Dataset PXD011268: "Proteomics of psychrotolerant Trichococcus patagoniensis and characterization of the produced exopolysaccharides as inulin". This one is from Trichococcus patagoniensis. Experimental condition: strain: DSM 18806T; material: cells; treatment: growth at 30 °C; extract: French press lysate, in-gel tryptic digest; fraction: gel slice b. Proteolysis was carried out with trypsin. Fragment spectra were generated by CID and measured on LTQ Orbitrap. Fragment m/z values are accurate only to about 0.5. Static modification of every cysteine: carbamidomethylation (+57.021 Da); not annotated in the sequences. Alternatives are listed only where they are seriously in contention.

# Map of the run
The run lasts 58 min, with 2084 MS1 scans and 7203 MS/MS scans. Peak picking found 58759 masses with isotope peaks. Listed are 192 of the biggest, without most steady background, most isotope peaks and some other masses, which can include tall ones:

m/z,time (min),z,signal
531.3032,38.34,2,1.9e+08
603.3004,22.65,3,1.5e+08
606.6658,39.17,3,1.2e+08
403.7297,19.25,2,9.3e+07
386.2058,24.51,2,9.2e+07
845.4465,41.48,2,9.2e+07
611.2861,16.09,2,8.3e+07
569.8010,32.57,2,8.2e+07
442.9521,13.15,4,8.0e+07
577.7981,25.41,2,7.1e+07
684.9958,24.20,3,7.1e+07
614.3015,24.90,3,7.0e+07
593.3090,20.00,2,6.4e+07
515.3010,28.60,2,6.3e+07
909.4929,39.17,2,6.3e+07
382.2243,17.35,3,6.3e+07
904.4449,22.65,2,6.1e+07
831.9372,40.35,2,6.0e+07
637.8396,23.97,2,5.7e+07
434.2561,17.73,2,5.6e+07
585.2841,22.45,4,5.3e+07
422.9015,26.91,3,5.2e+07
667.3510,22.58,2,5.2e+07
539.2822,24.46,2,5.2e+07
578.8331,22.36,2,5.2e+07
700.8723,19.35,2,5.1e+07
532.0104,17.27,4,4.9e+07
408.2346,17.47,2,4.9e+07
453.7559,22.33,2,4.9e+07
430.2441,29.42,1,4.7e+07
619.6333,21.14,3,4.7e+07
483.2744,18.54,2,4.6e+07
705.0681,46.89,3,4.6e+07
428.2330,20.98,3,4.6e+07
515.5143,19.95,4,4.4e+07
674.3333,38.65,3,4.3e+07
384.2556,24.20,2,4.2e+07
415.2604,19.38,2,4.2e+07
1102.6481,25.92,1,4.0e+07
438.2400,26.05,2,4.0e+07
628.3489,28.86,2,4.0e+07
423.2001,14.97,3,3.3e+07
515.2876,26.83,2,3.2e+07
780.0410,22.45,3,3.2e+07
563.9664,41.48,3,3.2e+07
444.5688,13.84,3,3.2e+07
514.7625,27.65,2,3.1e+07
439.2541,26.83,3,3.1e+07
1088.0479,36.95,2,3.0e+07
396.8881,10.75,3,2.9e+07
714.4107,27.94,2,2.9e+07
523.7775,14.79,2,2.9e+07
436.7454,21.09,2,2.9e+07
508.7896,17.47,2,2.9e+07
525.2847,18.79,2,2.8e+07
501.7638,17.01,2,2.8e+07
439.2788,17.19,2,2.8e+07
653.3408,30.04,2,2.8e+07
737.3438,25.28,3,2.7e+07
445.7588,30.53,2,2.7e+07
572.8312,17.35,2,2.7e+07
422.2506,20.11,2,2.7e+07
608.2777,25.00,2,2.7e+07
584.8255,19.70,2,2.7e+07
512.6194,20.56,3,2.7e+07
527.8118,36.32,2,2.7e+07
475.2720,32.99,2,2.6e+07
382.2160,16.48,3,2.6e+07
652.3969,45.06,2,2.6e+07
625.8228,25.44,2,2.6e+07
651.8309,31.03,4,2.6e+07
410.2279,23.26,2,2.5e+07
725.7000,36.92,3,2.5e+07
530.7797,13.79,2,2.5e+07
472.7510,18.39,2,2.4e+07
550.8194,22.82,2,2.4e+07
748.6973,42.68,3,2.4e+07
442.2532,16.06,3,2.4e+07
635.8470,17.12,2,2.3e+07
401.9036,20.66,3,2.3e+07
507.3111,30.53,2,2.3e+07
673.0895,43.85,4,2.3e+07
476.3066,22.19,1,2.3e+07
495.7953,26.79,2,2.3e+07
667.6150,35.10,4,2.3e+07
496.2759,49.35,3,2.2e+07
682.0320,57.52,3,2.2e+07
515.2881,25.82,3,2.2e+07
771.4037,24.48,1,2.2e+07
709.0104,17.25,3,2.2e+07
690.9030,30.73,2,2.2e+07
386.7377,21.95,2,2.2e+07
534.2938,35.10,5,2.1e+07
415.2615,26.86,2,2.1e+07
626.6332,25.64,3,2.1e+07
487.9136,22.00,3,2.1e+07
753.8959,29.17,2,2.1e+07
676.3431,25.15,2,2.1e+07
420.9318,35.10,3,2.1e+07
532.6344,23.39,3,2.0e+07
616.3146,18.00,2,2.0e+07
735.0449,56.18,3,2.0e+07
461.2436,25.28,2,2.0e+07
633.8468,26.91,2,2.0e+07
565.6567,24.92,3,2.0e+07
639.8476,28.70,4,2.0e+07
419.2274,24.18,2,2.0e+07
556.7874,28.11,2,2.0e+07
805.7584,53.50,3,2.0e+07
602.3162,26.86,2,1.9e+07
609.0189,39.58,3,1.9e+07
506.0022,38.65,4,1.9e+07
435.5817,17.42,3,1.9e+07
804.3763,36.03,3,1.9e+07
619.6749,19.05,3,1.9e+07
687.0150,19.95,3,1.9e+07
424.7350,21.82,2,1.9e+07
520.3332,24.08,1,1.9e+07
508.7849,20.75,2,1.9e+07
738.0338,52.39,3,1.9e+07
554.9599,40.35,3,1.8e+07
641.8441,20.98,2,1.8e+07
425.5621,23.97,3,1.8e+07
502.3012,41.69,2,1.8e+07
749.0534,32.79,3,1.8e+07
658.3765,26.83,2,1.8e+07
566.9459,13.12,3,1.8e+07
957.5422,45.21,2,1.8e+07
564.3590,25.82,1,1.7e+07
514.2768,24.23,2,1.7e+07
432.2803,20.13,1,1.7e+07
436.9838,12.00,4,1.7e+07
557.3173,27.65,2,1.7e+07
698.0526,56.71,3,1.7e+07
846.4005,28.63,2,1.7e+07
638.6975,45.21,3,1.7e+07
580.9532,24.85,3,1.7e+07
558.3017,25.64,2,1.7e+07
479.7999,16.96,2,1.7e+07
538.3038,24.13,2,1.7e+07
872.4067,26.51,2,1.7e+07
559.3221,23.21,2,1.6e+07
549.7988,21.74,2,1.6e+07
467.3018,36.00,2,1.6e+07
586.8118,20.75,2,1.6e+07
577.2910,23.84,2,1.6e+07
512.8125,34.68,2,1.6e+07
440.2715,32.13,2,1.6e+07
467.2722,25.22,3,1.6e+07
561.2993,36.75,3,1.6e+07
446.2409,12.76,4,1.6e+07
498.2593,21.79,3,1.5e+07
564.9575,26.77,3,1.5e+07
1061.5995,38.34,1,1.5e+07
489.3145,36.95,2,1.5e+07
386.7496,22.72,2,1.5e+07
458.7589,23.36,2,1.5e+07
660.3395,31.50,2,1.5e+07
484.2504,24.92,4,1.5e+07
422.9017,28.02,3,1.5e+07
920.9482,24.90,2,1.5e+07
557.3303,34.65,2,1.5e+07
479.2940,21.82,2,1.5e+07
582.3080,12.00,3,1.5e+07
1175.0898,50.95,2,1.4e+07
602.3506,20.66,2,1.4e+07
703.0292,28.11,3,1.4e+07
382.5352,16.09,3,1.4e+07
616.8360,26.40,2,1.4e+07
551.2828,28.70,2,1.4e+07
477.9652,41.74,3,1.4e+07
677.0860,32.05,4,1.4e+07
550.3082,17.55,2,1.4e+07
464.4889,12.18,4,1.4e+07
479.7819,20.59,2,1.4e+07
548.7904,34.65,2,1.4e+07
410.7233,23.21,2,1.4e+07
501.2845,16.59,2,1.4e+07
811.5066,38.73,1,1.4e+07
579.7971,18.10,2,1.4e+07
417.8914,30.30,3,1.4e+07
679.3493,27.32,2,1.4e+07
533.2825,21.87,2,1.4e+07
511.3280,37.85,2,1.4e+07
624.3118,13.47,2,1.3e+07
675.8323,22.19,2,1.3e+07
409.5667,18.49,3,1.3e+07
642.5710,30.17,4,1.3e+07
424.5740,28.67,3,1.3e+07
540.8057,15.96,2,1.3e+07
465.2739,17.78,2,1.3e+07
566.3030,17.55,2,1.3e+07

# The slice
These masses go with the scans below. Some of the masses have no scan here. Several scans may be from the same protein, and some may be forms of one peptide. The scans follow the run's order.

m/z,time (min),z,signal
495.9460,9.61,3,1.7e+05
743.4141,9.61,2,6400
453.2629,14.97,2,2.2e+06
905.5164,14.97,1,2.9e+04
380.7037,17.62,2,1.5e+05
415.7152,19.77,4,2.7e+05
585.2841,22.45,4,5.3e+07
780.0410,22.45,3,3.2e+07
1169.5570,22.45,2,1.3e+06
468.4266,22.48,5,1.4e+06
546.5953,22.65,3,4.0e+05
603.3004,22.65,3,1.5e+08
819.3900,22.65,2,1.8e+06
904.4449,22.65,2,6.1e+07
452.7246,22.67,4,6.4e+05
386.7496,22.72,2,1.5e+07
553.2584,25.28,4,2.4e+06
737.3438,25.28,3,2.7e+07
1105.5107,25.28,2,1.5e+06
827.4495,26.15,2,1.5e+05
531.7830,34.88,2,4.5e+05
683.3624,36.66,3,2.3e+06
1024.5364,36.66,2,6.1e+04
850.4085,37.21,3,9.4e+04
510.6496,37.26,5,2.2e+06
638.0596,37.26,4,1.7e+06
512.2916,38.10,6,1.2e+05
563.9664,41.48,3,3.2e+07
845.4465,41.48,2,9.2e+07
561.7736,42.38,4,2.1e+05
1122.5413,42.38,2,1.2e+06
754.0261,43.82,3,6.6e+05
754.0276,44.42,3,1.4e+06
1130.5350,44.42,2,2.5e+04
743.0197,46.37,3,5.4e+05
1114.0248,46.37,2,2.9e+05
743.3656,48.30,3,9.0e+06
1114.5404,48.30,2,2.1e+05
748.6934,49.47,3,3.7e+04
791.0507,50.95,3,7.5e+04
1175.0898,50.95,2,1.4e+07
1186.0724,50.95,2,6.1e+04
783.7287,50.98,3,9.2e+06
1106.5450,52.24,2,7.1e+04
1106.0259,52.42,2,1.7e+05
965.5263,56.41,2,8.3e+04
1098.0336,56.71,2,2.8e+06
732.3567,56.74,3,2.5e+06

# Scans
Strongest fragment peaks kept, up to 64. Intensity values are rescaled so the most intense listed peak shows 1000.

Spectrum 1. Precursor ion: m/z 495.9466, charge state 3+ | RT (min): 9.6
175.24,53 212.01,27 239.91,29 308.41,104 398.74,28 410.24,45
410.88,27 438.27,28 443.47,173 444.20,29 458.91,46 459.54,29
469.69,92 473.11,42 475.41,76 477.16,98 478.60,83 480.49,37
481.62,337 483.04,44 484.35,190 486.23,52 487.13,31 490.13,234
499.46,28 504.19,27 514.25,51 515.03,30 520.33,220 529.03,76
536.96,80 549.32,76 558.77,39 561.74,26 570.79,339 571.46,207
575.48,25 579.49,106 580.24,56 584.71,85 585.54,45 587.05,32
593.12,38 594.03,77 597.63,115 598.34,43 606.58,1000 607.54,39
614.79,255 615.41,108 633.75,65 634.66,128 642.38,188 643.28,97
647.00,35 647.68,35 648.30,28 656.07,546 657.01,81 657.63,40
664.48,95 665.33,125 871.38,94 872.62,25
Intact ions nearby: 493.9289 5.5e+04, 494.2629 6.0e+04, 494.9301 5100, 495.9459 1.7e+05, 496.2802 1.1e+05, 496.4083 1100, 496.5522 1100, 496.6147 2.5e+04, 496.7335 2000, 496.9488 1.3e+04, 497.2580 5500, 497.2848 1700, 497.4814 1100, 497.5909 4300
Suggested sequence: GTVATGRVERGQVR, 99%
Marked peaks:
615.41,y5+
308.41,y5++
579.49,y10++
614.79,y11++ +A
664.48,y12++ +V
443.47,y12+++
477.16,y13+++ +T
871.38,b9+
514.25,b10++ +R
606.58,b12++ +GQ
570.79,y10-NH3++ or y10-H2O++
490.13,p-H2O+++

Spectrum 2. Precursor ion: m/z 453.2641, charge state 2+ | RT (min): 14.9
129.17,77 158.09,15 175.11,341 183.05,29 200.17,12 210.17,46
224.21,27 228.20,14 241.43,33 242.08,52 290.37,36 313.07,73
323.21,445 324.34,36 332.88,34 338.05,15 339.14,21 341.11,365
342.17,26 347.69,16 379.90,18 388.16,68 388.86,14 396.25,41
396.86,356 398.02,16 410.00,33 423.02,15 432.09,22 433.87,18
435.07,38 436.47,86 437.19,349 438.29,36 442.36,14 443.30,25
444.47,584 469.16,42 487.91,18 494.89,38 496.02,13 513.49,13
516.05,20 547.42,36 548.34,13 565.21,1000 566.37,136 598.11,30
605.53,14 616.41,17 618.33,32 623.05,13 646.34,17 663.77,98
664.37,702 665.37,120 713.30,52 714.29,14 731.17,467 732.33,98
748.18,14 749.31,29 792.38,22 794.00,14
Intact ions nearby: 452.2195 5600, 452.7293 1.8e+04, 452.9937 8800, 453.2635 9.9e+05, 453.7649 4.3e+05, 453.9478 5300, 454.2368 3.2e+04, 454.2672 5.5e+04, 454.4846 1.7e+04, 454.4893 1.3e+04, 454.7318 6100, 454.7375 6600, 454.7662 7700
Suggested sequence: [Acetyl]-AKVKFDR, 99%
Marked peaks:
175.11,y1+ +R
437.19,y3+ +FD
565.21,y4+ +K
664.37,y5+ +V
792.38,y6+ +K
396.86,y6++
242.08,b2+ +[Acetyl]-AK
341.11,b3+ +V
469.16,b4+ +K
731.17,b6+ +FD
224.21,b2-H2O+
323.21,b3-H2O+
713.30,b6-H2O+
313.07,a3+
444.47,p-H2O++
438.29,y3+ iso1
566.37,y4+ iso1
665.37,y5+ iso1
732.33,b6+ iso1

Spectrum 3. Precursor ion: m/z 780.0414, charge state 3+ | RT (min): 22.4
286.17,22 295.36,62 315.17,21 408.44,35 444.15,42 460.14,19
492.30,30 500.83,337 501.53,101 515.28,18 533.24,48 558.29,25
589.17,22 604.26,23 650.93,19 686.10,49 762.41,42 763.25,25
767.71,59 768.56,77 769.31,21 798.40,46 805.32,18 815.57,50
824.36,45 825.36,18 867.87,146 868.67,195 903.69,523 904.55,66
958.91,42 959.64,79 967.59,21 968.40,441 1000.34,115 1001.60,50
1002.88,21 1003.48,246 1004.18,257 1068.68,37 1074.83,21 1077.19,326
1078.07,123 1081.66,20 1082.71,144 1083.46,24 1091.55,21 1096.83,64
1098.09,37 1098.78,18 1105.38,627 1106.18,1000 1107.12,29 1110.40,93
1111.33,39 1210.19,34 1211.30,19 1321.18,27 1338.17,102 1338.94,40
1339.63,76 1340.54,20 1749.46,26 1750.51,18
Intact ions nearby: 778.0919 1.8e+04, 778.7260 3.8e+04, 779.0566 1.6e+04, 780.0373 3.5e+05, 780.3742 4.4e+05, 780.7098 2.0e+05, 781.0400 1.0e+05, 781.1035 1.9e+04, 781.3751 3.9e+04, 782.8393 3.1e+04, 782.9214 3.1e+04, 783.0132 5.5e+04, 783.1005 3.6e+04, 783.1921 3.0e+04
Suggested sequence: KGFAEASNYAAIDNAPEERER, 99%
Marked peaks:
460.14,y3+ +RER
589.17,y4+ +E
1000.34,y8+
500.83,y8++
558.29,y9++ +D
824.36,y14++
867.87,y15++ +S
903.69,y16++ +A
1003.48,y18++ +AE
1077.19,y19++ +F
1105.38,y20++ +G
533.24,b5+
604.26,b6+ +A
805.32,b8+ +SN
968.40,b9+ +Y
1110.40,b11+ +AA
762.41,b15++
1082.71,b20++
798.40,y6-NH3+
958.91,y17-H2O++
315.17,b3-H2O+
1111.33,b11+ iso1

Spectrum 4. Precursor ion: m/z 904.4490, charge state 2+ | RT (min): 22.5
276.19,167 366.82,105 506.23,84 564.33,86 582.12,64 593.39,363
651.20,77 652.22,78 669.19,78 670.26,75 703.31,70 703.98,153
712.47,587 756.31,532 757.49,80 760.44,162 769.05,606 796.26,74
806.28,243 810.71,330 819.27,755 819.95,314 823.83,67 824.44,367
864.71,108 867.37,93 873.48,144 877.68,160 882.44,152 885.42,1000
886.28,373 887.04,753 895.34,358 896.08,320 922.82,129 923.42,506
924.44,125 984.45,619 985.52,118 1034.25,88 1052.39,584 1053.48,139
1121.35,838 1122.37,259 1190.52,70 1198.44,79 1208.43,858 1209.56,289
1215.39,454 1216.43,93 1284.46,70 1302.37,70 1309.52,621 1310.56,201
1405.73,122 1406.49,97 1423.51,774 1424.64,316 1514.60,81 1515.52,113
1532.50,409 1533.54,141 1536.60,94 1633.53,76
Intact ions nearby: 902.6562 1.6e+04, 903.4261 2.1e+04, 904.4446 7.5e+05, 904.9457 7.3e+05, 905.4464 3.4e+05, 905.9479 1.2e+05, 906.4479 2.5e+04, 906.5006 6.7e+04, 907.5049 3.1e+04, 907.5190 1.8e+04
Suggested sequence: GITINTSHVEYSTETR, 99%
Marked peaks:
276.19,y2+ +TR
506.23,y4+ +TE
593.39,y5+ +S
756.31,y6+ +Y
885.42,y7+ +E
984.45,y8+ +V
1121.35,y9+ +H
1208.43,y10+ +S
1309.52,y11+ +T
1423.51,y12+ +N
712.47,y12++
1536.60,y13+ +I
769.05,y13++
819.27,y14++ +T
824.44,b8+
923.42,b9+ +V
1052.39,b10+ +E
1215.39,b11+ +Y
1302.37,b12+ +S
1532.50,b14+ +TE
1633.53,b15+ +T
1190.52,y10-H2O+
703.31,y12-H2O++
582.12,b6-H2O+
669.19,b7-H2O+
806.28,b8-H2O+
1198.44,b11-NH3+
1284.46,b12-H2O+
1514.60,b14-H2O+
1515.52,b14-NH3+
796.26,a8+
895.34,p-H2O++
757.49,y6+ iso1
886.28,y7+ iso1
924.44,b9+ iso1
985.52,y8+ iso1
1053.48,b10+ iso1
1122.37,y9+ iso1
1209.56,y10+ iso1
1216.43,b11+ iso1
1310.56,y11+ iso1
1424.64,y12+ iso1
1533.54,b14+ iso1

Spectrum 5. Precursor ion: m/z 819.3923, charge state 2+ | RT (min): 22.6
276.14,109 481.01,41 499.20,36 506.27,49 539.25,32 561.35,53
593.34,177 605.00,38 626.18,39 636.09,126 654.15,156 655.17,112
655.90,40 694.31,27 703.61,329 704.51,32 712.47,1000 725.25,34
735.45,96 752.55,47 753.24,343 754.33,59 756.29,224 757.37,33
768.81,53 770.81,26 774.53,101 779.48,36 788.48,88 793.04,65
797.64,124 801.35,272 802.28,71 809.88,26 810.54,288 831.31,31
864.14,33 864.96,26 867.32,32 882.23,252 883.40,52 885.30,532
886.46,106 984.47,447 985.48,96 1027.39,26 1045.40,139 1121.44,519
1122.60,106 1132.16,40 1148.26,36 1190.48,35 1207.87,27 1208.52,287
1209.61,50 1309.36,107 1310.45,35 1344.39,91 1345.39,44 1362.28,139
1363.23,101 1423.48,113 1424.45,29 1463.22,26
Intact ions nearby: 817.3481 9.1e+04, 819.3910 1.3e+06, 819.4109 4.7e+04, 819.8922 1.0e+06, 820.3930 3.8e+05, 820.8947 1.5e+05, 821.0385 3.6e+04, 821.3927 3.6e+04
Relative to scan 4, the neutral mass is about 170.11 Da lighter. The two peak together, so the shorter may have broken off the longer in the ion source. The peaks in common include scan 4's y7+, y8+, y9+, y10+, y11+, y12+, y12++ and y13++. Shifted by that mass: scan 4's b8+ to 654.15 (b6+ here), b9+ to 753.24 (b7+ here), b10+ to 882.23 (b8+ here), b11+ to 1045.40 (b9+ here), b14+ to 1362.28 (b12+ here).
Suggested sequence: TINTSHVEYSTETR, 99%
Marked peaks:
276.14,y2+ +TR
506.27,y4+ +TE
593.34,y5+ +S
756.29,y6+ +Y
885.30,y7+ +E
984.47,y8+ +V
1121.44,y9+ +H
561.35,y9++
1208.52,y10+ +S
1309.36,y11+ +T
1423.48,y12+ +N
712.47,y12++
768.81,y13++ +I
654.15,b6+
753.24,b7+ +V
882.23,b8+ +E
1045.40,b9+ +Y
1362.28,b12+ +STE
867.32,y7-H2O+
1190.48,y10-H2O+
499.20,b5-H2O+
636.09,b6-H2O+
735.45,b7-H2O+
1027.39,b9-H2O+
1344.39,b12-H2O+
626.18,a6+
725.25,a7+
810.54,p-H2O++
754.33,b7+ iso1
757.37,y6+ iso1
883.40,b8+ iso1
886.46,y7+ iso1
985.48,y8+ iso1
1122.60,y9+ iso1
1209.61,y10+ iso1
1310.45,y11+ iso1
1363.23,b12+ iso1
1424.45,y12+ iso1

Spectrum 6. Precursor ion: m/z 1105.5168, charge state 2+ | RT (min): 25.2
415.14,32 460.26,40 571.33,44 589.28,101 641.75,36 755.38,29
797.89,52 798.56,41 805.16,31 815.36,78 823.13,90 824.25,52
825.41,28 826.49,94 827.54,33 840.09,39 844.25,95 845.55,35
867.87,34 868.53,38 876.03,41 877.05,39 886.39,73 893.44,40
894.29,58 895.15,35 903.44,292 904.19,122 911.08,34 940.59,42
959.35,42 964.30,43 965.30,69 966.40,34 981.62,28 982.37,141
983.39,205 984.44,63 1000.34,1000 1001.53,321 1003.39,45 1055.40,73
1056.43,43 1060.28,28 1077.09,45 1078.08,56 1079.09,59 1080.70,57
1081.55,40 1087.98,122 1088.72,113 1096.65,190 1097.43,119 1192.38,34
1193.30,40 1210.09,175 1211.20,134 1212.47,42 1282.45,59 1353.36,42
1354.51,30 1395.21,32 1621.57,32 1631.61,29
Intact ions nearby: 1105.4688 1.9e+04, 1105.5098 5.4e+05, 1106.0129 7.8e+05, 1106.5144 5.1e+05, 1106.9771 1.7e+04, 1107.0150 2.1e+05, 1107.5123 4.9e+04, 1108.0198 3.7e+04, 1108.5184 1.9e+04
Relative to scan 3, this peptide measures about 128.08 Da lighter. Shared peaks include that scan's y3+, y4+, y8+, y15++, y16++, y18++ and y19++. Shifted by that mass: that scan's b11+ to 982.37 (b10+ here).
Suggested sequence: GFAEASNYAAIDNAPEERER, 99%
Marked peaks:
460.26,y3+ +RER
589.28,y4+ +E
815.36,y6+ +PE
886.39,y7+ +A
1000.34,y8+ +N
867.87,y15++
903.44,y16++ +A
1003.39,y18++ +AE
1077.09,y19++ +F
982.37,b10+
1621.57,b16+
571.33,y4-H2O+
983.39,y8-NH3+
893.44,b9-H2O+
894.29,b9-NH3+
964.30,b10-H2O+
965.30,b10-NH3+
1096.65,p-H2O++
895.15,b9-NH3+ iso1
966.40,b10-NH3+ iso1
984.44,y8-NH3+ iso1
1001.53,y8+ iso1

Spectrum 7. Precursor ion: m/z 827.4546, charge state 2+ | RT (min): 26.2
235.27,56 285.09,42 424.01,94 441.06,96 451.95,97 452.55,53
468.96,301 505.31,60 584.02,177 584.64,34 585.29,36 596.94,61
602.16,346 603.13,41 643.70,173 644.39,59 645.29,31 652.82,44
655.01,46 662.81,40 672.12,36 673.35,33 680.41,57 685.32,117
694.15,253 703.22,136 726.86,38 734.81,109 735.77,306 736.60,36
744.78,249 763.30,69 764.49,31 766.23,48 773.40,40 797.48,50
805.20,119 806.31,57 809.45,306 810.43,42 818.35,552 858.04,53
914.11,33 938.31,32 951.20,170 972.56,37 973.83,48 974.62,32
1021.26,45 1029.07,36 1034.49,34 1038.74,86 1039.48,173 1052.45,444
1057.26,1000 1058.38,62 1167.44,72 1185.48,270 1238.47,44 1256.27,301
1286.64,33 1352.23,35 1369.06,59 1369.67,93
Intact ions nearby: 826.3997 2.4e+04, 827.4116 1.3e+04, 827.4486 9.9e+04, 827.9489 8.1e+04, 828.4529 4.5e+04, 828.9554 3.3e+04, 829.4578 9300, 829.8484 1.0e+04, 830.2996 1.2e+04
Suggested sequence: GQVLAKPGSITPHTTF, 99%
Marked peaks:
602.16,y5+
703.22,y6+ +T
1057.26,y10+
1185.48,y11+ +K
1256.27,y12+ +A
1369.67,y13+ +L
734.81,y14++ +V
285.09,b3+ +GQV
468.96,b5+ +LA
694.15,b7+ +KP
951.20,b10+ +GSI
1052.45,b11+ +T
1286.64,b13+ +PH
643.70,b13++
744.78,b15++ +TT
1167.44,y11-H2O+
1238.47,y12-H2O+
1034.49,b11-H2O+
441.06,a5+
451.95,b5-NH3+ or y8++
584.02,y5-H2O+ or y11-H2O++
818.35,p-H2O++
603.13,y5+ iso1
1058.38,y10+ iso1

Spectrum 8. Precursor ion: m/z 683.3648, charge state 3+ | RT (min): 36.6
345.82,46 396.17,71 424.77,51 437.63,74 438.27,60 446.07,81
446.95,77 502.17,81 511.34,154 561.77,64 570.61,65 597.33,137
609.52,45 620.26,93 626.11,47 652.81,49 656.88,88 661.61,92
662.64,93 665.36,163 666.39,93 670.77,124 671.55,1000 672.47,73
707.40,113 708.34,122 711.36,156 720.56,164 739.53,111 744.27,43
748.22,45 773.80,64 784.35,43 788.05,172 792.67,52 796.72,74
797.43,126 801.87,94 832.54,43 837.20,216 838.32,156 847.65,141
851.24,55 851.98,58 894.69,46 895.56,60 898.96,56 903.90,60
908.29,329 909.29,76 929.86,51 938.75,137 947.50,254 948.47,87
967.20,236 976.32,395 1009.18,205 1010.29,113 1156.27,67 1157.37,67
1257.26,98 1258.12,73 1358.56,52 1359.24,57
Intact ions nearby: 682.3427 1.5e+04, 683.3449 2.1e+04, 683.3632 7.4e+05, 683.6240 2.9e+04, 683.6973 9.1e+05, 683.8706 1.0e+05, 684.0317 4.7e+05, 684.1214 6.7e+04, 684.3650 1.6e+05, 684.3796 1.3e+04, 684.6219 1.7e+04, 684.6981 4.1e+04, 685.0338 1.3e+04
Suggested sequence: PGSITPHTTFTAEVYVLSK, 99%
Marked peaks:
446.07,y4+
708.34,y6+ +VY
837.20,y7+ +E
908.29,y8+ +A
1009.18,y9+ +T
1156.27,y10+ +F
1257.26,y11+ +T
1358.56,y12+ +T
748.22,y13++ +H
796.72,y14++ +P
847.65,y15++ +T
903.90,y16++ +I
947.50,y17++ +S
976.32,y18++ +G
396.17,b8++
570.61,b11++ +TFT
720.56,b14++ +AEV
801.87,b15++ +Y
851.24,b16++ +V
620.26,y11-H2O++
437.63,b9-H2O++
661.61,b13-H2O++
711.36,b14-H2O++
792.67,b15-H2O++
670.77,b13++ or y12-H2O++
909.29,y8+ iso1
1010.29,y9+ iso1
1258.12,y11+ iso1

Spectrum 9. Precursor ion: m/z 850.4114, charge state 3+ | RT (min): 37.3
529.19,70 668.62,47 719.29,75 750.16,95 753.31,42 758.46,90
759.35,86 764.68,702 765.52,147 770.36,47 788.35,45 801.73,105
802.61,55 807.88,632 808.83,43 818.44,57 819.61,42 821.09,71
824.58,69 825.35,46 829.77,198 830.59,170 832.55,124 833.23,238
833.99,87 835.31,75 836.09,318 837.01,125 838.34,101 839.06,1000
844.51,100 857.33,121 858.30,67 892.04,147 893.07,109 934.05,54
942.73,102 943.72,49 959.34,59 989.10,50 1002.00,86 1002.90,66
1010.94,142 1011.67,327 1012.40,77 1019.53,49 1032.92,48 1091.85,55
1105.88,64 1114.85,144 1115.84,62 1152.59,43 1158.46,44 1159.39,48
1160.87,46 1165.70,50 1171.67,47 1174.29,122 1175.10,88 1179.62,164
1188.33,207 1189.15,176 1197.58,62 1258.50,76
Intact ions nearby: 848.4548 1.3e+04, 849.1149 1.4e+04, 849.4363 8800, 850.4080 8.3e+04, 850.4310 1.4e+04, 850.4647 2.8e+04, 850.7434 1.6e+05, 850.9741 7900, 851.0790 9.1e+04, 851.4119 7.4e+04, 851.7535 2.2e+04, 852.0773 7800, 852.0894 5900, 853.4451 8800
Suggested sequence: EEGGRHTPFFTNYRPQFYFR, 99%
Marked peaks:
857.33,y6+
892.04,y13++
942.73,y14++ +T
1010.94,y15++ +H
764.68,y18+++ +GGR
807.88,y19+++ +E
529.19,b5+
1158.46,b10+
1114.85,b18++
1188.33,b19++ +F
1002.00,y15-H2O++
844.51,p-H2O+++
858.30,y6+ iso1

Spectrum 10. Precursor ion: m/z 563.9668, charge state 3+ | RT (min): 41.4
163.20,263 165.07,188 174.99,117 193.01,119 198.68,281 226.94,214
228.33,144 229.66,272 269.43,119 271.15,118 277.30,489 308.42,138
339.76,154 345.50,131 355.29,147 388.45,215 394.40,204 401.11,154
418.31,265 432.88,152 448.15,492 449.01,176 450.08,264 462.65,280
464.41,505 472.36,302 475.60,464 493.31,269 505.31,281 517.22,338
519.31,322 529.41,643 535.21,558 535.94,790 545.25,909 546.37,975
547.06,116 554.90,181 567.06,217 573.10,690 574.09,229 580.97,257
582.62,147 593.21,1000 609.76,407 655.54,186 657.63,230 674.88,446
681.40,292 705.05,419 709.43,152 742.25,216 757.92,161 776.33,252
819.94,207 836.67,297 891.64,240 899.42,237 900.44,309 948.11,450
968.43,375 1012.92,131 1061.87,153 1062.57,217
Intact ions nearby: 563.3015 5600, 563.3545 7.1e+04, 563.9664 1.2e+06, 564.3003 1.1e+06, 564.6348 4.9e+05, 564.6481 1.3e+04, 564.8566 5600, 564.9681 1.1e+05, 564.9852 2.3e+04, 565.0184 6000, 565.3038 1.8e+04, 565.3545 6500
Suggested sequence: LLDYAEAGDNVGALLR, 99%
Marked peaks:
472.36,y4+
529.41,y5+ +G
493.31,y10++
593.21,y12++ +AE
674.88,y13++ +Y
505.31,b4+
776.33,b7+ +AEA
1062.57,b10+ +GDN
609.76,b12++ +VG

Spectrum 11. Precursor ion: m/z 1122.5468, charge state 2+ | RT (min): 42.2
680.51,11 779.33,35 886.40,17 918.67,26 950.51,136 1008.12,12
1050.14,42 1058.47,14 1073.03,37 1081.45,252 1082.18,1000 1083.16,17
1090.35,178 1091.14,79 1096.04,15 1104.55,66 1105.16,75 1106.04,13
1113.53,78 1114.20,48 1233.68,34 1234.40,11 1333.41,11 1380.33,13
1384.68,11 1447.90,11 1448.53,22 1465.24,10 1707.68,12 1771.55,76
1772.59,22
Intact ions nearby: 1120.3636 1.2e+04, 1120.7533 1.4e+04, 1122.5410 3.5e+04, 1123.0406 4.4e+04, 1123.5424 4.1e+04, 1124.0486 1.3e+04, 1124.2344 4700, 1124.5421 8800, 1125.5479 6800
Suggested sequence: QTDKPFM[Oxidation]M[Oxidation]PIEDVFSITGR, 90%
Marked peaks:
779.33,y7+
1233.68,y11+
1771.55,y15+
950.51,y16++ +K
1090.35,b9-H2O+
1448.53,b12-NH3+
1113.53,p-H2O++
1114.20,p-NH3++
1772.59,y15+ iso1

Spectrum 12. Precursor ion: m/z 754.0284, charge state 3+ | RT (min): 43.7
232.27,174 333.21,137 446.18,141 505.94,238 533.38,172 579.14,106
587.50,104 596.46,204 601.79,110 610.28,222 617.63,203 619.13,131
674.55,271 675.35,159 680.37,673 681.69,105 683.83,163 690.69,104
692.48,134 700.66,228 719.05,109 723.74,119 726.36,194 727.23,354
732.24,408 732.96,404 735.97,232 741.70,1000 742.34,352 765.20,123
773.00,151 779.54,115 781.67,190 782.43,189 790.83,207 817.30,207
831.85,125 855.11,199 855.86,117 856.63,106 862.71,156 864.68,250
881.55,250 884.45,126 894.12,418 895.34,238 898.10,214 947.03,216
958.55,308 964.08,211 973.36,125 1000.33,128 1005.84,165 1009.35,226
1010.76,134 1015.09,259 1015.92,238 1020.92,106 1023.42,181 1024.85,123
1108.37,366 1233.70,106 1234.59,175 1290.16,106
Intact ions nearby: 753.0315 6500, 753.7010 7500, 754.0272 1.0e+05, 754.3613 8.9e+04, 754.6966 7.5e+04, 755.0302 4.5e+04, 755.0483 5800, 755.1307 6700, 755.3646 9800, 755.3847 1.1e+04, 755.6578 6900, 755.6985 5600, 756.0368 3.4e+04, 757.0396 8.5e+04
Relative to scan 11, the neutral mass is about 15.98 Da heavier. Recurring here: that scan's y7+ and y11+. Shifted by that mass, divided by the ion's charge: scan 11's y16++ to 958.55.
Suggested sequence: QTDKPFM[Dioxidation]M[Oxidation]PIEDVFSITGR, 75%
Marked peaks:
232.27,y2+ +GR
333.21,y3+ +T
446.18,y4+ +I
533.38,y5+ +S
680.37,y6+ +F
779.54,y7+ +V
1023.42,y9+ +ED
1233.70,y11+ +PI
617.63,y11++
958.55,y16++
683.83,b11++
741.70,b12++ +D
790.83,b13++ +V
864.68,b14++ +F
1015.09,b17++ +SIT
1009.35,b8-H2O+
732.24,b12-H2O++
894.12,y15++ or y8+

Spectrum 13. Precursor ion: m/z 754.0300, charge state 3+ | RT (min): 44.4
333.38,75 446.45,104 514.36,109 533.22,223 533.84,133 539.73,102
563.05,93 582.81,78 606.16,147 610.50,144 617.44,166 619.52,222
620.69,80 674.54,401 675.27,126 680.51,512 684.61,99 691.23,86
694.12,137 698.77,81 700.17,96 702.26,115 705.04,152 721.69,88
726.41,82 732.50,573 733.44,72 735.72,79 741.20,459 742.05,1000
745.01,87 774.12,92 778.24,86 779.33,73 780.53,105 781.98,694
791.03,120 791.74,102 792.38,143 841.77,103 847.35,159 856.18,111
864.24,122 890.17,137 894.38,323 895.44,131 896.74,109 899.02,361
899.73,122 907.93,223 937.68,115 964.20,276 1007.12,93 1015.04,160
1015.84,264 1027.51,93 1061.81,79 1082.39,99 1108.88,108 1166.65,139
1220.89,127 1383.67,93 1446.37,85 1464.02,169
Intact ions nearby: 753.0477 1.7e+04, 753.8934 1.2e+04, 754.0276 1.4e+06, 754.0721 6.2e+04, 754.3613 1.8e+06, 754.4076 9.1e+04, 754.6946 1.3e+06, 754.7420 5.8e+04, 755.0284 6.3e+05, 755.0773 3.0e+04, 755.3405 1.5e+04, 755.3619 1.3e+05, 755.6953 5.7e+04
Suggested sequence: QTDKPFM[Dioxidation]M[Oxidation]PIEDVFSITGR, 85%
Marked peaks:
333.38,y3+ +TGR
446.45,y4+ +I
533.22,y5+ +S
680.51,y6+ +F
894.38,y8+ +DV
617.44,y11++ +PIE
691.23,y12++ +M[Oxidation]
1015.84,y17++
1027.51,b8+
514.36,b8++
563.05,b9++ +P
619.52,b10++ +I
741.20,b12++ +ED
791.03,b13++ +V
864.24,b14++ +F
907.93,b15++ +S
1015.04,b17++ +IT
700.17,b6-NH3+
732.50,b12-H2O++
781.98,b13-H2O++
899.02,b15-H2O++
895.44,y8+ iso1

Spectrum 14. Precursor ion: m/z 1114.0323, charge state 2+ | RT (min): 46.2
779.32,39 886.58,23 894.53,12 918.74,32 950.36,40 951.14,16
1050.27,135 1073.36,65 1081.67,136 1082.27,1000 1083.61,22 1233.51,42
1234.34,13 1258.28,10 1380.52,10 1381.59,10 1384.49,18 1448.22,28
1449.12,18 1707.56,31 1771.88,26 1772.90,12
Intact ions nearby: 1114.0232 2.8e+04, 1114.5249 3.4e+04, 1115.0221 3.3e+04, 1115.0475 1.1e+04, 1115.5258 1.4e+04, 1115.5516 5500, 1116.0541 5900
Compared with scan 11, this peptide measures about 17.03 Da lighter. The peaks in common include that scan's y7+, y11+, y15+ and y16++.
Suggested sequence: [Gln->pyro-Glu]-QTDKPFM[Oxidation]M[Oxidation]PIEDVFSITGR, 90%
Marked peaks:
779.32,y7+
1233.51,y11+
1771.88,y15+
886.58,y15++
950.36,y16++ +K
1050.27,y18-NH3++
1073.36,b9-H2O+
1234.34,y11+ iso1
1772.90,y15+ iso1

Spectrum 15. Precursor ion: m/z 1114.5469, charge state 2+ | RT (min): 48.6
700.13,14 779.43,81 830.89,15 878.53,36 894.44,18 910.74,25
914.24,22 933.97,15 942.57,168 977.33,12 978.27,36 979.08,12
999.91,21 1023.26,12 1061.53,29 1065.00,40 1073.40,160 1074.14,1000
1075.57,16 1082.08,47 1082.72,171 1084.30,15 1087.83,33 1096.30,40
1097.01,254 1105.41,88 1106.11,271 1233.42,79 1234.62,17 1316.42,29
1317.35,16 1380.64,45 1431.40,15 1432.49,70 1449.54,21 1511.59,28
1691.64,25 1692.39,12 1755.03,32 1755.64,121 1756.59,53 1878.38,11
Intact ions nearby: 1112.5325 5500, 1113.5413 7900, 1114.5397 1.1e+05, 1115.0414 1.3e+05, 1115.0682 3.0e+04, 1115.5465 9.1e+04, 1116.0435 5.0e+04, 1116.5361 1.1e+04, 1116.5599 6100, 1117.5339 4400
Against scan 11, this peptide measures about 16.00 Da lighter. Shared peaks include scan 11's y7+ and y11+. Shifted by that mass, divided by the ion's charge: that scan's y15+ to 1755.64, y16++ to 942.57.
Suggested sequence: QTDKPFMM[Oxidation]PIEDVFSITGR, 90% or QTDKPFM[Oxidation]MPIEDVFSITGR, 10%
Marked peaks under the best match:
779.43,y7+
894.44,y8+ +D
1233.42,y11+ +PIE
1380.64,y12+ +M[Oxidation]
1511.59,y13+ +M
1755.64,y15+ +PF
878.53,y15++
942.57,y16++ +K
999.91,y17++ +D
1449.54,b12+
977.33,b8-H2O+
978.27,b8-NH3+
1074.14,b9-H2O+
1316.42,b11-H2O+
1432.49,b12-NH3+
1105.41,p-H2O++
979.08,b8-NH3+ iso1
1756.59,y15+ iso1

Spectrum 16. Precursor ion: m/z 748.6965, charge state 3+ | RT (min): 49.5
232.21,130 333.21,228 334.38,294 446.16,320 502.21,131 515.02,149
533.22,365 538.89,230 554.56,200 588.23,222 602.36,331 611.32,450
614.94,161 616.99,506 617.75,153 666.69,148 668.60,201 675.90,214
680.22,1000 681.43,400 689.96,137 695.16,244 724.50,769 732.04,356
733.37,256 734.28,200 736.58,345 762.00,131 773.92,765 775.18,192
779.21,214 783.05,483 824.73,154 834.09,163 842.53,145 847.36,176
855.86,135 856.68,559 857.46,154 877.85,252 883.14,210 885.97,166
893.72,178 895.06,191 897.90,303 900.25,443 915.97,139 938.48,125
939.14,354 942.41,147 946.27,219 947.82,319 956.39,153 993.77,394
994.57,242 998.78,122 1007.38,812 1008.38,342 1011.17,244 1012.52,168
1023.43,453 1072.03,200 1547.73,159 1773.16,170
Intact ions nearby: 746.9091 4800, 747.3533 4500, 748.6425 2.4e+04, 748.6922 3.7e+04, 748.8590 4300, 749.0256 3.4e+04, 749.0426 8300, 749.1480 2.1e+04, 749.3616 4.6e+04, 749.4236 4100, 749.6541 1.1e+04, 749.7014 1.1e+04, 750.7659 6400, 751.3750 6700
Against scan 13, this peptide measures about 16.00 Da lighter. Shared peaks include that scan's y3+, y4+, y5+, y6+ and y11++. Shifted by that mass, divided by the ion's charge: scan 13's b8+ to 1011.17, b9++ to 554.56, b10++ to 611.32, b12++ to 733.37, b13++ to 783.05.
Suggested sequence: QTDKPFM[Oxidation]M[Oxidation]PIEDVFSITGR, 99%
Marked peaks:
232.21,y2+ +GR
333.21,y3+ +T
446.16,y4+ +I
533.22,y5+ +S
680.22,y6+ +F
779.21,y7+ +V
1023.43,y9+ +ED
616.99,y11++ +PI
1011.17,b8+
554.56,b9++ +P
611.32,b10++ +I
675.90,b11++ +E
733.37,b12++ +D
783.05,b13++ +V
856.68,b14++ +F
900.25,b15++ +S
956.39,b16++ +I
1007.38,b17++ +T
602.36,b10-H2O++
724.50,b12-H2O++
773.92,b13-H2O++
847.36,b7-NH3+ or b14-H2O++

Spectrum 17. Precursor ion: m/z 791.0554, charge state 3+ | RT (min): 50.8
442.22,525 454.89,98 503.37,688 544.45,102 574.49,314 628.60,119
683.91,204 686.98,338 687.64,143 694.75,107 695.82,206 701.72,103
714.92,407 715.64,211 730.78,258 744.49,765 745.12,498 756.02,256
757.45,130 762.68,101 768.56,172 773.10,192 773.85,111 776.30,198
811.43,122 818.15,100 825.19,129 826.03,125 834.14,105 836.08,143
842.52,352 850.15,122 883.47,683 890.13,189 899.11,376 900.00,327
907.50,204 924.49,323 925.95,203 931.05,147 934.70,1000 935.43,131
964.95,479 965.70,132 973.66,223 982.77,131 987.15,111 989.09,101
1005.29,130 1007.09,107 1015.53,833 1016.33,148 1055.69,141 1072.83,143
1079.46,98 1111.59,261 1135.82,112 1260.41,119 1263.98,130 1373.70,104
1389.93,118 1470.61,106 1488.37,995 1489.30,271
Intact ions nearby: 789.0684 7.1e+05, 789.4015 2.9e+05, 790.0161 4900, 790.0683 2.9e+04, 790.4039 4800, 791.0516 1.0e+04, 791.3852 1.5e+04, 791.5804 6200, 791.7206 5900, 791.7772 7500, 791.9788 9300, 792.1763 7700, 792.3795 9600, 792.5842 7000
Suggested sequence: DLLTDYDFPGDDVPVIAGSALR plus a sodium ion in place of a proton (+21.982 Da), site not determined, 90%
Marked peaks:
503.37,y5+
574.49,y6+ +A
883.47,y9+ +PVI
442.22,y9++
982.77,y10+ +V
683.91,y14++
757.45,y15++ +F
907.50,y17++ +YD[Cation:Na]
964.95,y18++ +D
1015.53,y19++ +T
1005.29,b8+
1488.37,b13+
744.49,b13++
934.70,b17++
925.95,b17-H2O++
1489.30,b13+ iso1

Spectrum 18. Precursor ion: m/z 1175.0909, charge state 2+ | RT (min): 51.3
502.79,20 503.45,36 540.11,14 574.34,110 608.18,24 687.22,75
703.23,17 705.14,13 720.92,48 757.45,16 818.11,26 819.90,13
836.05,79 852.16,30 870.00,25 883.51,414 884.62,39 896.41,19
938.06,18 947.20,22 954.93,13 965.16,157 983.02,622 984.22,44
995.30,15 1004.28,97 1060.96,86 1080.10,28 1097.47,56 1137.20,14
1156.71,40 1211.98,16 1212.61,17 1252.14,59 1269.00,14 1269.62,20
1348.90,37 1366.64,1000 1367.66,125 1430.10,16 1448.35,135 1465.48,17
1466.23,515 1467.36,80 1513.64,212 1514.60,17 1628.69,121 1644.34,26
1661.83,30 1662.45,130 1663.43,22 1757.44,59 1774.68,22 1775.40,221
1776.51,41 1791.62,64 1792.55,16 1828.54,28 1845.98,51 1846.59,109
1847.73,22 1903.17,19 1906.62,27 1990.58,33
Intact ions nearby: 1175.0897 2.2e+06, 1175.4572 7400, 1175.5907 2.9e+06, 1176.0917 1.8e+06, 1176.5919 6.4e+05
Compared with scan 17, this peptide measures about 21.98 Da lighter. The peaks in common include that scan's y6+ and y9+. Moved by the same mass, divided by the ion's charge: scan 17's b8+ to 983.02, b13+ to 1466.23, y19++ to 1004.28.
Suggested sequence: DLLTDYDFPGDDVPVIAGSALR, 99%
Marked peaks:
574.34,y6+
687.22,y7+ +I
883.51,y9+ +PV
1097.47,y11+ +DV
1269.62,y13+ +GD
1366.64,y14+ +P
1513.64,y15+ +F
1628.69,y16+ +D
1791.62,y17+ +Y
1906.62,y18+ +D
1004.28,y19++ +T
1060.96,y20++ +L
720.92,b6+
836.05,b7+ +D
983.02,b8+ +F
1080.10,b9+ +P
1252.14,b11+ +GD
1466.23,b13+ +DV
1662.45,b15+ +PV
1775.40,b16+ +I
1846.59,b17+ +A
1774.68,y17-NH3+
818.11,b7-H2O+
965.16,b8-H2O+
1448.35,b13-H2O+
1644.34,b15-H2O+
1757.44,b16-H2O+
1828.54,b17-H2O+
884.62,y9+ iso1
1367.66,y14+ iso1
1467.36,b13+ iso1
1514.60,y15+ iso1
1663.43,b15+ iso1
1776.51,b16+ iso1
1792.55,y17+ iso1
1847.73,b17+ iso1

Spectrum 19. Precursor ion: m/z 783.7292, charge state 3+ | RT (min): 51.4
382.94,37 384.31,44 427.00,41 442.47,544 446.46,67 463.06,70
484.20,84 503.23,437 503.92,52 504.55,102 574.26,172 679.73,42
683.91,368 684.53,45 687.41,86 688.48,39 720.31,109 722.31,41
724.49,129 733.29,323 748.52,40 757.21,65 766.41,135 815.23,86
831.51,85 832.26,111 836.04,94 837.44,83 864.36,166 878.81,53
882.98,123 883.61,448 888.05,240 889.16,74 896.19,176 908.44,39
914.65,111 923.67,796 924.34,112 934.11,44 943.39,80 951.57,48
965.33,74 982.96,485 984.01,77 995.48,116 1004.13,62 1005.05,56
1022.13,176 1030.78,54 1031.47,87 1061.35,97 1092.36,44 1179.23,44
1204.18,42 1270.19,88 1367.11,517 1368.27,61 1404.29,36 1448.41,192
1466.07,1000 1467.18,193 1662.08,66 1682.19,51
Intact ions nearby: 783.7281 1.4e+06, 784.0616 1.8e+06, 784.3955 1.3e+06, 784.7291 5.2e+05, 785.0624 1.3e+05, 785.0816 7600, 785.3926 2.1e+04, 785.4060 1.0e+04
Same neutral mass as scan 18, in a different charge state and at about the same time. Shared peaks include that scan's y6+, y7+, y9+ and y20++.
Suggested sequence: DLLTDYDFPGDDVPVIAGSALR, 99%
Marked peaks:
446.46,y4+
503.23,y5+ +G
574.26,y6+ +A
687.41,y7+ +I
883.61,y9+ +PV
442.47,y9++
683.91,y14++
757.21,y15++ +F
815.23,y16++ +D
896.19,y17++ +Y
1061.35,y20++ +LTD
832.26,b15++
923.67,b17++ +IA
1031.47,b20++ +GSA
748.52,y15-H2O++
965.33,b8-H2O+
943.39,b18-H2O++
688.48,y7+ iso1

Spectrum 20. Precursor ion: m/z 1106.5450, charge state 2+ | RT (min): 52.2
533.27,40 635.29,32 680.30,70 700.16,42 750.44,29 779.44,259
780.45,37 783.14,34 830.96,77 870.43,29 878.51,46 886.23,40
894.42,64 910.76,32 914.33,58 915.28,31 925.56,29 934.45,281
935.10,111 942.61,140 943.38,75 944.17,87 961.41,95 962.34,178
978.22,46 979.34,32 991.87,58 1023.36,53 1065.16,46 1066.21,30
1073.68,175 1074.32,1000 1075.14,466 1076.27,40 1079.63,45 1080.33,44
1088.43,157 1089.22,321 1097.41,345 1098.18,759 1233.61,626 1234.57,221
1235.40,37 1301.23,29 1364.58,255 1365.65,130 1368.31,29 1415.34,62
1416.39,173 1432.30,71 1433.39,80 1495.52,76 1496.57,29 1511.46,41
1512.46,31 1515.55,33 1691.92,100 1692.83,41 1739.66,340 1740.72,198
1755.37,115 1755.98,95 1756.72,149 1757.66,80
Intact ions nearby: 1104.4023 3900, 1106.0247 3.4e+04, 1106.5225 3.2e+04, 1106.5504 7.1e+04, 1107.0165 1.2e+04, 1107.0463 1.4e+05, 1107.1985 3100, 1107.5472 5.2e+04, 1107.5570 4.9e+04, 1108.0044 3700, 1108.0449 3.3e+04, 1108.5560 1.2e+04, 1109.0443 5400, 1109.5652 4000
Relative to scan 15, this peptide measures about 16.00 Da lighter. Shared peaks include that scan's y7+, y8+ and y11+. Shifted by that mass, divided by the ion's charge: that scan's b12+ to 1433.39, y12+ to 1364.58, y13+ to 1495.52, y15+ to 1739.66, y15++ to 870.43.
Suggested sequence: QTDKPFMMPIEDVFSITGR, 99%
Marked peaks:
533.27,y5+
680.30,y6+ +F
779.44,y7+ +V
894.42,y8+ +D
1023.36,y9+ +E
1233.61,y11+ +PI
1364.58,y12+ +M
1495.52,y13+ +M
1739.66,y15+ +PF
870.43,y15++
934.45,y16++ +K
991.87,y17++ +D
1433.39,b12+
700.16,b6-NH3+
961.41,b8-H2O+
962.34,b8-NH3+
1416.39,b12-NH3+
1515.55,b13-NH3+
1097.41,p-H2O++
780.45,y7+ iso1
1234.57,y11+ iso1
1365.65,y12+ iso1
1496.57,y13+ iso1
1740.72,y15+ iso1

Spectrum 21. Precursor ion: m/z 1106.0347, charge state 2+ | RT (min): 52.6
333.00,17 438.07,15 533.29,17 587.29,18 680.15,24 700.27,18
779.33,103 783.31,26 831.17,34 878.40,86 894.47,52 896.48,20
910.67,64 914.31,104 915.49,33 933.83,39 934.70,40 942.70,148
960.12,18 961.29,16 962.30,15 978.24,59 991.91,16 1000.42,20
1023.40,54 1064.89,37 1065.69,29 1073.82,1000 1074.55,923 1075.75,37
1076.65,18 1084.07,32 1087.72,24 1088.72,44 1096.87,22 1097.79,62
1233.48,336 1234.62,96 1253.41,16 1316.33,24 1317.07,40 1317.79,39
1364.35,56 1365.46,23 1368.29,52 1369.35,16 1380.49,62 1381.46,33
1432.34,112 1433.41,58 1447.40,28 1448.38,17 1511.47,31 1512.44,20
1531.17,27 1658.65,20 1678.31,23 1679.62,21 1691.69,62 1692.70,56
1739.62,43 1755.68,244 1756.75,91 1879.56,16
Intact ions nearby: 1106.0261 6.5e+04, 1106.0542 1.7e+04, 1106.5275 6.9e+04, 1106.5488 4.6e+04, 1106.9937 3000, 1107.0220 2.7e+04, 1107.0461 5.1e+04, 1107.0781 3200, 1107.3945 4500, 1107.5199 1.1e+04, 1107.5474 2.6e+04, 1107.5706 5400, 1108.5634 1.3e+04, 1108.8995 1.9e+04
Compared with scan 14, this peptide measures about 16.00 Da lighter. The peaks in common include scan 14's y7+ and y11+. Moved by the same mass, divided by the ion's charge: scan 14's y15+ to 1755.68, y15++ to 878.40, y16++ to 942.70.
Suggested sequence: [Gln->pyro-Glu]-QTDKPFMM[Oxidation]PIEDVFSITGR, 80% or [Gln->pyro-Glu]-QTDKPFM[Oxidation]MPIEDVFSITGR, 20%
Marked peaks under the best match:
333.00,y3+ +TGR
680.15,y6+ +FSI
779.33,y7+ +V
894.47,y8+ +D
1023.40,y9+ +E
1233.48,y11+ +PI
1380.49,y12+ +M[Oxidation]
1511.47,y13+ +M
1658.65,y14+ +F
1755.68,y15+ +P
878.40,y15++
942.70,y16++ +K
700.27,b6+
831.17,b7+ +M
978.24,b8+ +M[Oxidation]
1432.34,b12+
438.07,b4-H2O+
1096.87,p-H2O++
1234.62,y11+ iso1
1381.46,y12+ iso1
1433.41,b12+ iso1
1512.44,y13+ iso1
1756.75,y15+ iso1

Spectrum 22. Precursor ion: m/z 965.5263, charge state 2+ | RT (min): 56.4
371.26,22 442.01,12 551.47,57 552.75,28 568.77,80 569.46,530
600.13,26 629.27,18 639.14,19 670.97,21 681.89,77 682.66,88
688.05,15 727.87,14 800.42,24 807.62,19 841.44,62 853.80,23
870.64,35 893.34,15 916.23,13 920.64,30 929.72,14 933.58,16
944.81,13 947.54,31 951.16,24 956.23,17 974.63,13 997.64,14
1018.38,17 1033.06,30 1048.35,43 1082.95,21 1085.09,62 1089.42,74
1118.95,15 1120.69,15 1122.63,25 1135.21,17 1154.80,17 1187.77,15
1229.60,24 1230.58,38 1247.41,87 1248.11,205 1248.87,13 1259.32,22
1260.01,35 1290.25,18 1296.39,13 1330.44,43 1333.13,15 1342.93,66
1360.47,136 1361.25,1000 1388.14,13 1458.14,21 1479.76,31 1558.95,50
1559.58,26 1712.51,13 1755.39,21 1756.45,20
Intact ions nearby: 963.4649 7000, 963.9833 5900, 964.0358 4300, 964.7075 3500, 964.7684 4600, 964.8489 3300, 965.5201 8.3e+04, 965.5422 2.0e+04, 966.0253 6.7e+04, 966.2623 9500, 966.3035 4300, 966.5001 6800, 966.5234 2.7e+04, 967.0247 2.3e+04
Suggested sequence: ILELMAAVDEYIPTPVR, 99%
Marked peaks:
371.26,y3+ +PVR
569.46,y5+ +PT
682.66,y6+ +I
1089.42,y9+ +DEY
1330.44,y12+ +AAV
600.13,b5+
841.44,b8+ +AAV
1361.25,b12+
1559.58,b14+ +PT
1230.58,b11-H2O+

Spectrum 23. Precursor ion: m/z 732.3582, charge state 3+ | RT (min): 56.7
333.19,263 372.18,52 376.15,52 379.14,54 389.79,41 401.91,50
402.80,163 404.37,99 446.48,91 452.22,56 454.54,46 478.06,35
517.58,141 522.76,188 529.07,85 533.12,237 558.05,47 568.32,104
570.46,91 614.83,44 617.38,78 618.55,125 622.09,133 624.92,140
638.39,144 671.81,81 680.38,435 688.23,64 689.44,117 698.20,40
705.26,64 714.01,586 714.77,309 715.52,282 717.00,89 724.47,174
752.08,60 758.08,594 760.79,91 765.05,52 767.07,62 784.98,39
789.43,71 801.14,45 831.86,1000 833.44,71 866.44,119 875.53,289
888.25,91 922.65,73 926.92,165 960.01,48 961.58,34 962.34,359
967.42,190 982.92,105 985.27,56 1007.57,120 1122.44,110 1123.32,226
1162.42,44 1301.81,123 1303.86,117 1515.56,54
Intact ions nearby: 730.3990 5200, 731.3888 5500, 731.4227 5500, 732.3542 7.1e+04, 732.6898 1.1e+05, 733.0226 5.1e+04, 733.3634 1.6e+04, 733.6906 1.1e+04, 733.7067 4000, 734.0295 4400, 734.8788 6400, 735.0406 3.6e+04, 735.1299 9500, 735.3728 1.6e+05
Compared with scan 16, this peptide measures about 49.01 Da lighter. Recurring here: that scan's y3+, y4+, y5+, y6+ and y11++. Shifted by that mass, divided by the ion's charge: scan 16's b8+ to 962.34, b13++ to 758.08, b14++ to 831.86, b15++ to 875.53.
Suggested sequence: [Gln->pyro-Glu]-QTDKPFMMPIEDVFSITGR, 99%
Marked peaks:
333.19,y3+ +TGR
446.48,y4+ +I
533.12,y5+ +S
680.38,y6+ +F
617.38,y11++
962.34,b8+
1301.81,b11+ +PIE
1515.56,b13+ +DV
758.08,b13++
831.86,b14++ +F
875.53,b15++ +S
866.44,b15-H2O++
982.92,b17++ or y17-H2O++

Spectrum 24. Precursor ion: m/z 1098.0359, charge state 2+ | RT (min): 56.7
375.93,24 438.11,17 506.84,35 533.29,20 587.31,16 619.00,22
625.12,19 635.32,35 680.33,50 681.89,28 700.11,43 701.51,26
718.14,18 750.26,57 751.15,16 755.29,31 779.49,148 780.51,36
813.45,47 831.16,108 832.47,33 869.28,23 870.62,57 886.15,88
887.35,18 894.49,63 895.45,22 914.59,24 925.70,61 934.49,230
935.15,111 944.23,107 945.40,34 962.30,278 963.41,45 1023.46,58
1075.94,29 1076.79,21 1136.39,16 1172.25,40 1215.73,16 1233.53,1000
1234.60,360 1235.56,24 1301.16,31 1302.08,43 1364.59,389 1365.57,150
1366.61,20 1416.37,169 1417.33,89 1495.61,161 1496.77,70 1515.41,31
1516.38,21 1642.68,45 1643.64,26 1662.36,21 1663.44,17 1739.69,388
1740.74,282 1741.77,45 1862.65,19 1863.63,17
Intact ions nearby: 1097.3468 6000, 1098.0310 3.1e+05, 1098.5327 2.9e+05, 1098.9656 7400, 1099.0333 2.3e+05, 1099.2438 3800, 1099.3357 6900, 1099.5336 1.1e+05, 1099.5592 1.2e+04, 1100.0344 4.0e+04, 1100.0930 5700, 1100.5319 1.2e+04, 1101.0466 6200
Same neutral mass as scan 23, in a different charge state and at about the same time. Recurring here: scan 23's b8+, b13+, y5+ and y6+.
Suggested sequence: [Gln->pyro-Glu]-QTDKPFMMPIEDVFSITGR, 99%
Marked peaks:
533.29,y5+
680.33,y6+ +F
779.49,y7+ +V
894.49,y8+ +D
1023.46,y9+ +E
1233.53,y11+ +PI
1364.59,y12+ +M
1495.61,y13+ +M
1642.68,y14+ +F
1739.69,y15+ +P
870.62,y15++
700.11,b6+
831.16,b7+ +M
962.30,b8+ +M
1172.25,b10+ +PI
1416.37,b12+ +ED
1515.41,b13+ +V
438.11,b4-H2O+
944.23,b8-H2O+
934.49,y16++ or a8+
780.51,y7+ iso1
895.45,y8+ iso1
963.41,b8+ iso1
1234.60,y11+ iso1
1365.57,y12+ iso1
1417.33,b12+ iso1
1496.77,y13+ iso1
1516.38,b13+ iso1
1643.64,y14+ iso1
1740.74,y15+ iso1

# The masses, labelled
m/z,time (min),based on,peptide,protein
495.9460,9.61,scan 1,GTVATGRVERGQVR,tuf
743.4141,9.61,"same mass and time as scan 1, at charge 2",GTVATGRVERGQVR,tuf
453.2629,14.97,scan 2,[Acetyl]-AKVKFDR,tuf
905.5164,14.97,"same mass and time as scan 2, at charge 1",[Acetyl]-AKVKFDR,tuf
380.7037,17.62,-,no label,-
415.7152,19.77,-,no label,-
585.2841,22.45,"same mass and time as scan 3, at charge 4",KGFAEASNYAAIDNAPEERER,tuf
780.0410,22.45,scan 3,KGFAEASNYAAIDNAPEERER,tuf
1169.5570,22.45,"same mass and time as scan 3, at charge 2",KGFAEASNYAAIDNAPEERER,tuf
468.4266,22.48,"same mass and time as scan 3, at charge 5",KGFAEASNYAAIDNAPEERER,tuf
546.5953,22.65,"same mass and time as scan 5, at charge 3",TINTSHVEYSTETR,tuf
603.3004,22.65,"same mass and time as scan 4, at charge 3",GITINTSHVEYSTETR,tuf
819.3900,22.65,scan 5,TINTSHVEYSTETR,tuf
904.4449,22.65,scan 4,GITINTSHVEYSTETR,tuf
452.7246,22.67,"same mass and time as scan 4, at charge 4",GITINTSHVEYSTETR,tuf
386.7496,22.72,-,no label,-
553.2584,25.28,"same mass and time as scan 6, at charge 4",GFAEASNYAAIDNAPEERER,tuf
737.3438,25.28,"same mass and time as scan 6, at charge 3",GFAEASNYAAIDNAPEERER,tuf
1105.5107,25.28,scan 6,GFAEASNYAAIDNAPEERER,tuf
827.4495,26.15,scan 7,GQVLAKPGSITPHTTF,tuf
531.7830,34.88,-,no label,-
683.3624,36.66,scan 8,PGSITPHTTFTAEVYVLSK,tuf
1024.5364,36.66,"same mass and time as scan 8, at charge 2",PGSITPHTTFTAEVYVLSK,tuf
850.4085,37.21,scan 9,EEGGRHTPFFTNYRPQFYFR,tuf
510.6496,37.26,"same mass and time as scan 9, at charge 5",EEGGRHTPFFTNYRPQFYFR,tuf
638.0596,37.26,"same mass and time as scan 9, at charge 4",EEGGRHTPFFTNYRPQFYFR,tuf
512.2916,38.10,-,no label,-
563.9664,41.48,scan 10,LLDYAEAGDNVGALLR,tuf
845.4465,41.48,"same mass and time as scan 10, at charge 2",LLDYAEAGDNVGALLR,tuf
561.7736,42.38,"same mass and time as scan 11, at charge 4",QTDKPFM[Oxidation]M[Oxidation]PIEDVFSITGR,tuf
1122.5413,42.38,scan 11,QTDKPFM[Oxidation]M[Oxidation]PIEDVFSITGR,tuf
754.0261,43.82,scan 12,QTDKPFM[Dioxidation]M[Oxidation]PIEDVFSITGR (uncertain),"tuf, if the peptide is right"
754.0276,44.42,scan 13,QTDKPFM[Dioxidation]M[Oxidation]PIEDVFSITGR,tuf
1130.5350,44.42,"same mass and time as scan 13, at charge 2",QTDKPFM[Dioxidation]M[Oxidation]PIEDVFSITGR,tuf
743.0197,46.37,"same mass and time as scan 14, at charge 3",[Gln->pyro-Glu]-QTDKPFM[Oxidation]M[Oxidation]PIEDVFSITGR,tuf
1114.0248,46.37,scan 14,[Gln->pyro-Glu]-QTDKPFM[Oxidation]M[Oxidation]PIEDVFSITGR,tuf
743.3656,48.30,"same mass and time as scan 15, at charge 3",QTDKPFMM[Oxidation]PIEDVFSITGR (site uncertain),tuf
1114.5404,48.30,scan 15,QTDKPFMM[Oxidation]PIEDVFSITGR (site uncertain),tuf
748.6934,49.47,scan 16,QTDKPFM[Oxidation]M[Oxidation]PIEDVFSITGR,tuf
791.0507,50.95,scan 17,DLLTDYDFPGDDVPVIAGSALR with a sodium ion in place of a proton (+21.982 Da) (unlocalised),tuf
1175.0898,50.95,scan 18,DLLTDYDFPGDDVPVIAGSALR,tuf
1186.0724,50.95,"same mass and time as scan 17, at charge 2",DLLTDYDFPGDDVPVIAGSALR with a sodium ion in place of a proton (+21.982 Da) (unlocalised),tuf
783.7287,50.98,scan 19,DLLTDYDFPGDDVPVIAGSALR,tuf
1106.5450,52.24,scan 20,QTDKPFMMPIEDVFSITGR,tuf
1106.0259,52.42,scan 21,[Gln->pyro-Glu]-QTDKPFMM[Oxidation]PIEDVFSITGR (site uncertain),tuf
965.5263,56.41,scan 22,ILELMAAVDEYIPTPVR,tuf
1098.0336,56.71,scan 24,[Gln->pyro-Glu]-QTDKPFMMPIEDVFSITGR,tuf
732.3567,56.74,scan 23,[Gln->pyro-Glu]-QTDKPFMMPIEDVFSITGR,tuf

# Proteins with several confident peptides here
- Scans 1, 2, 3, 4, 5, 6, 7, 8, 9, 10, 11, 13, 14, 15, 16, 17, 18, 19, 20, 21, 22, 23 and 24: 13 peptides of Elongation factor Tu (tuf, A0A2T5IP87). These scans cover residues 2-8, 39-75, 156-177, 189-238, 266-281 and 291-335 of its 395 residues. Scan 12 may belong here too.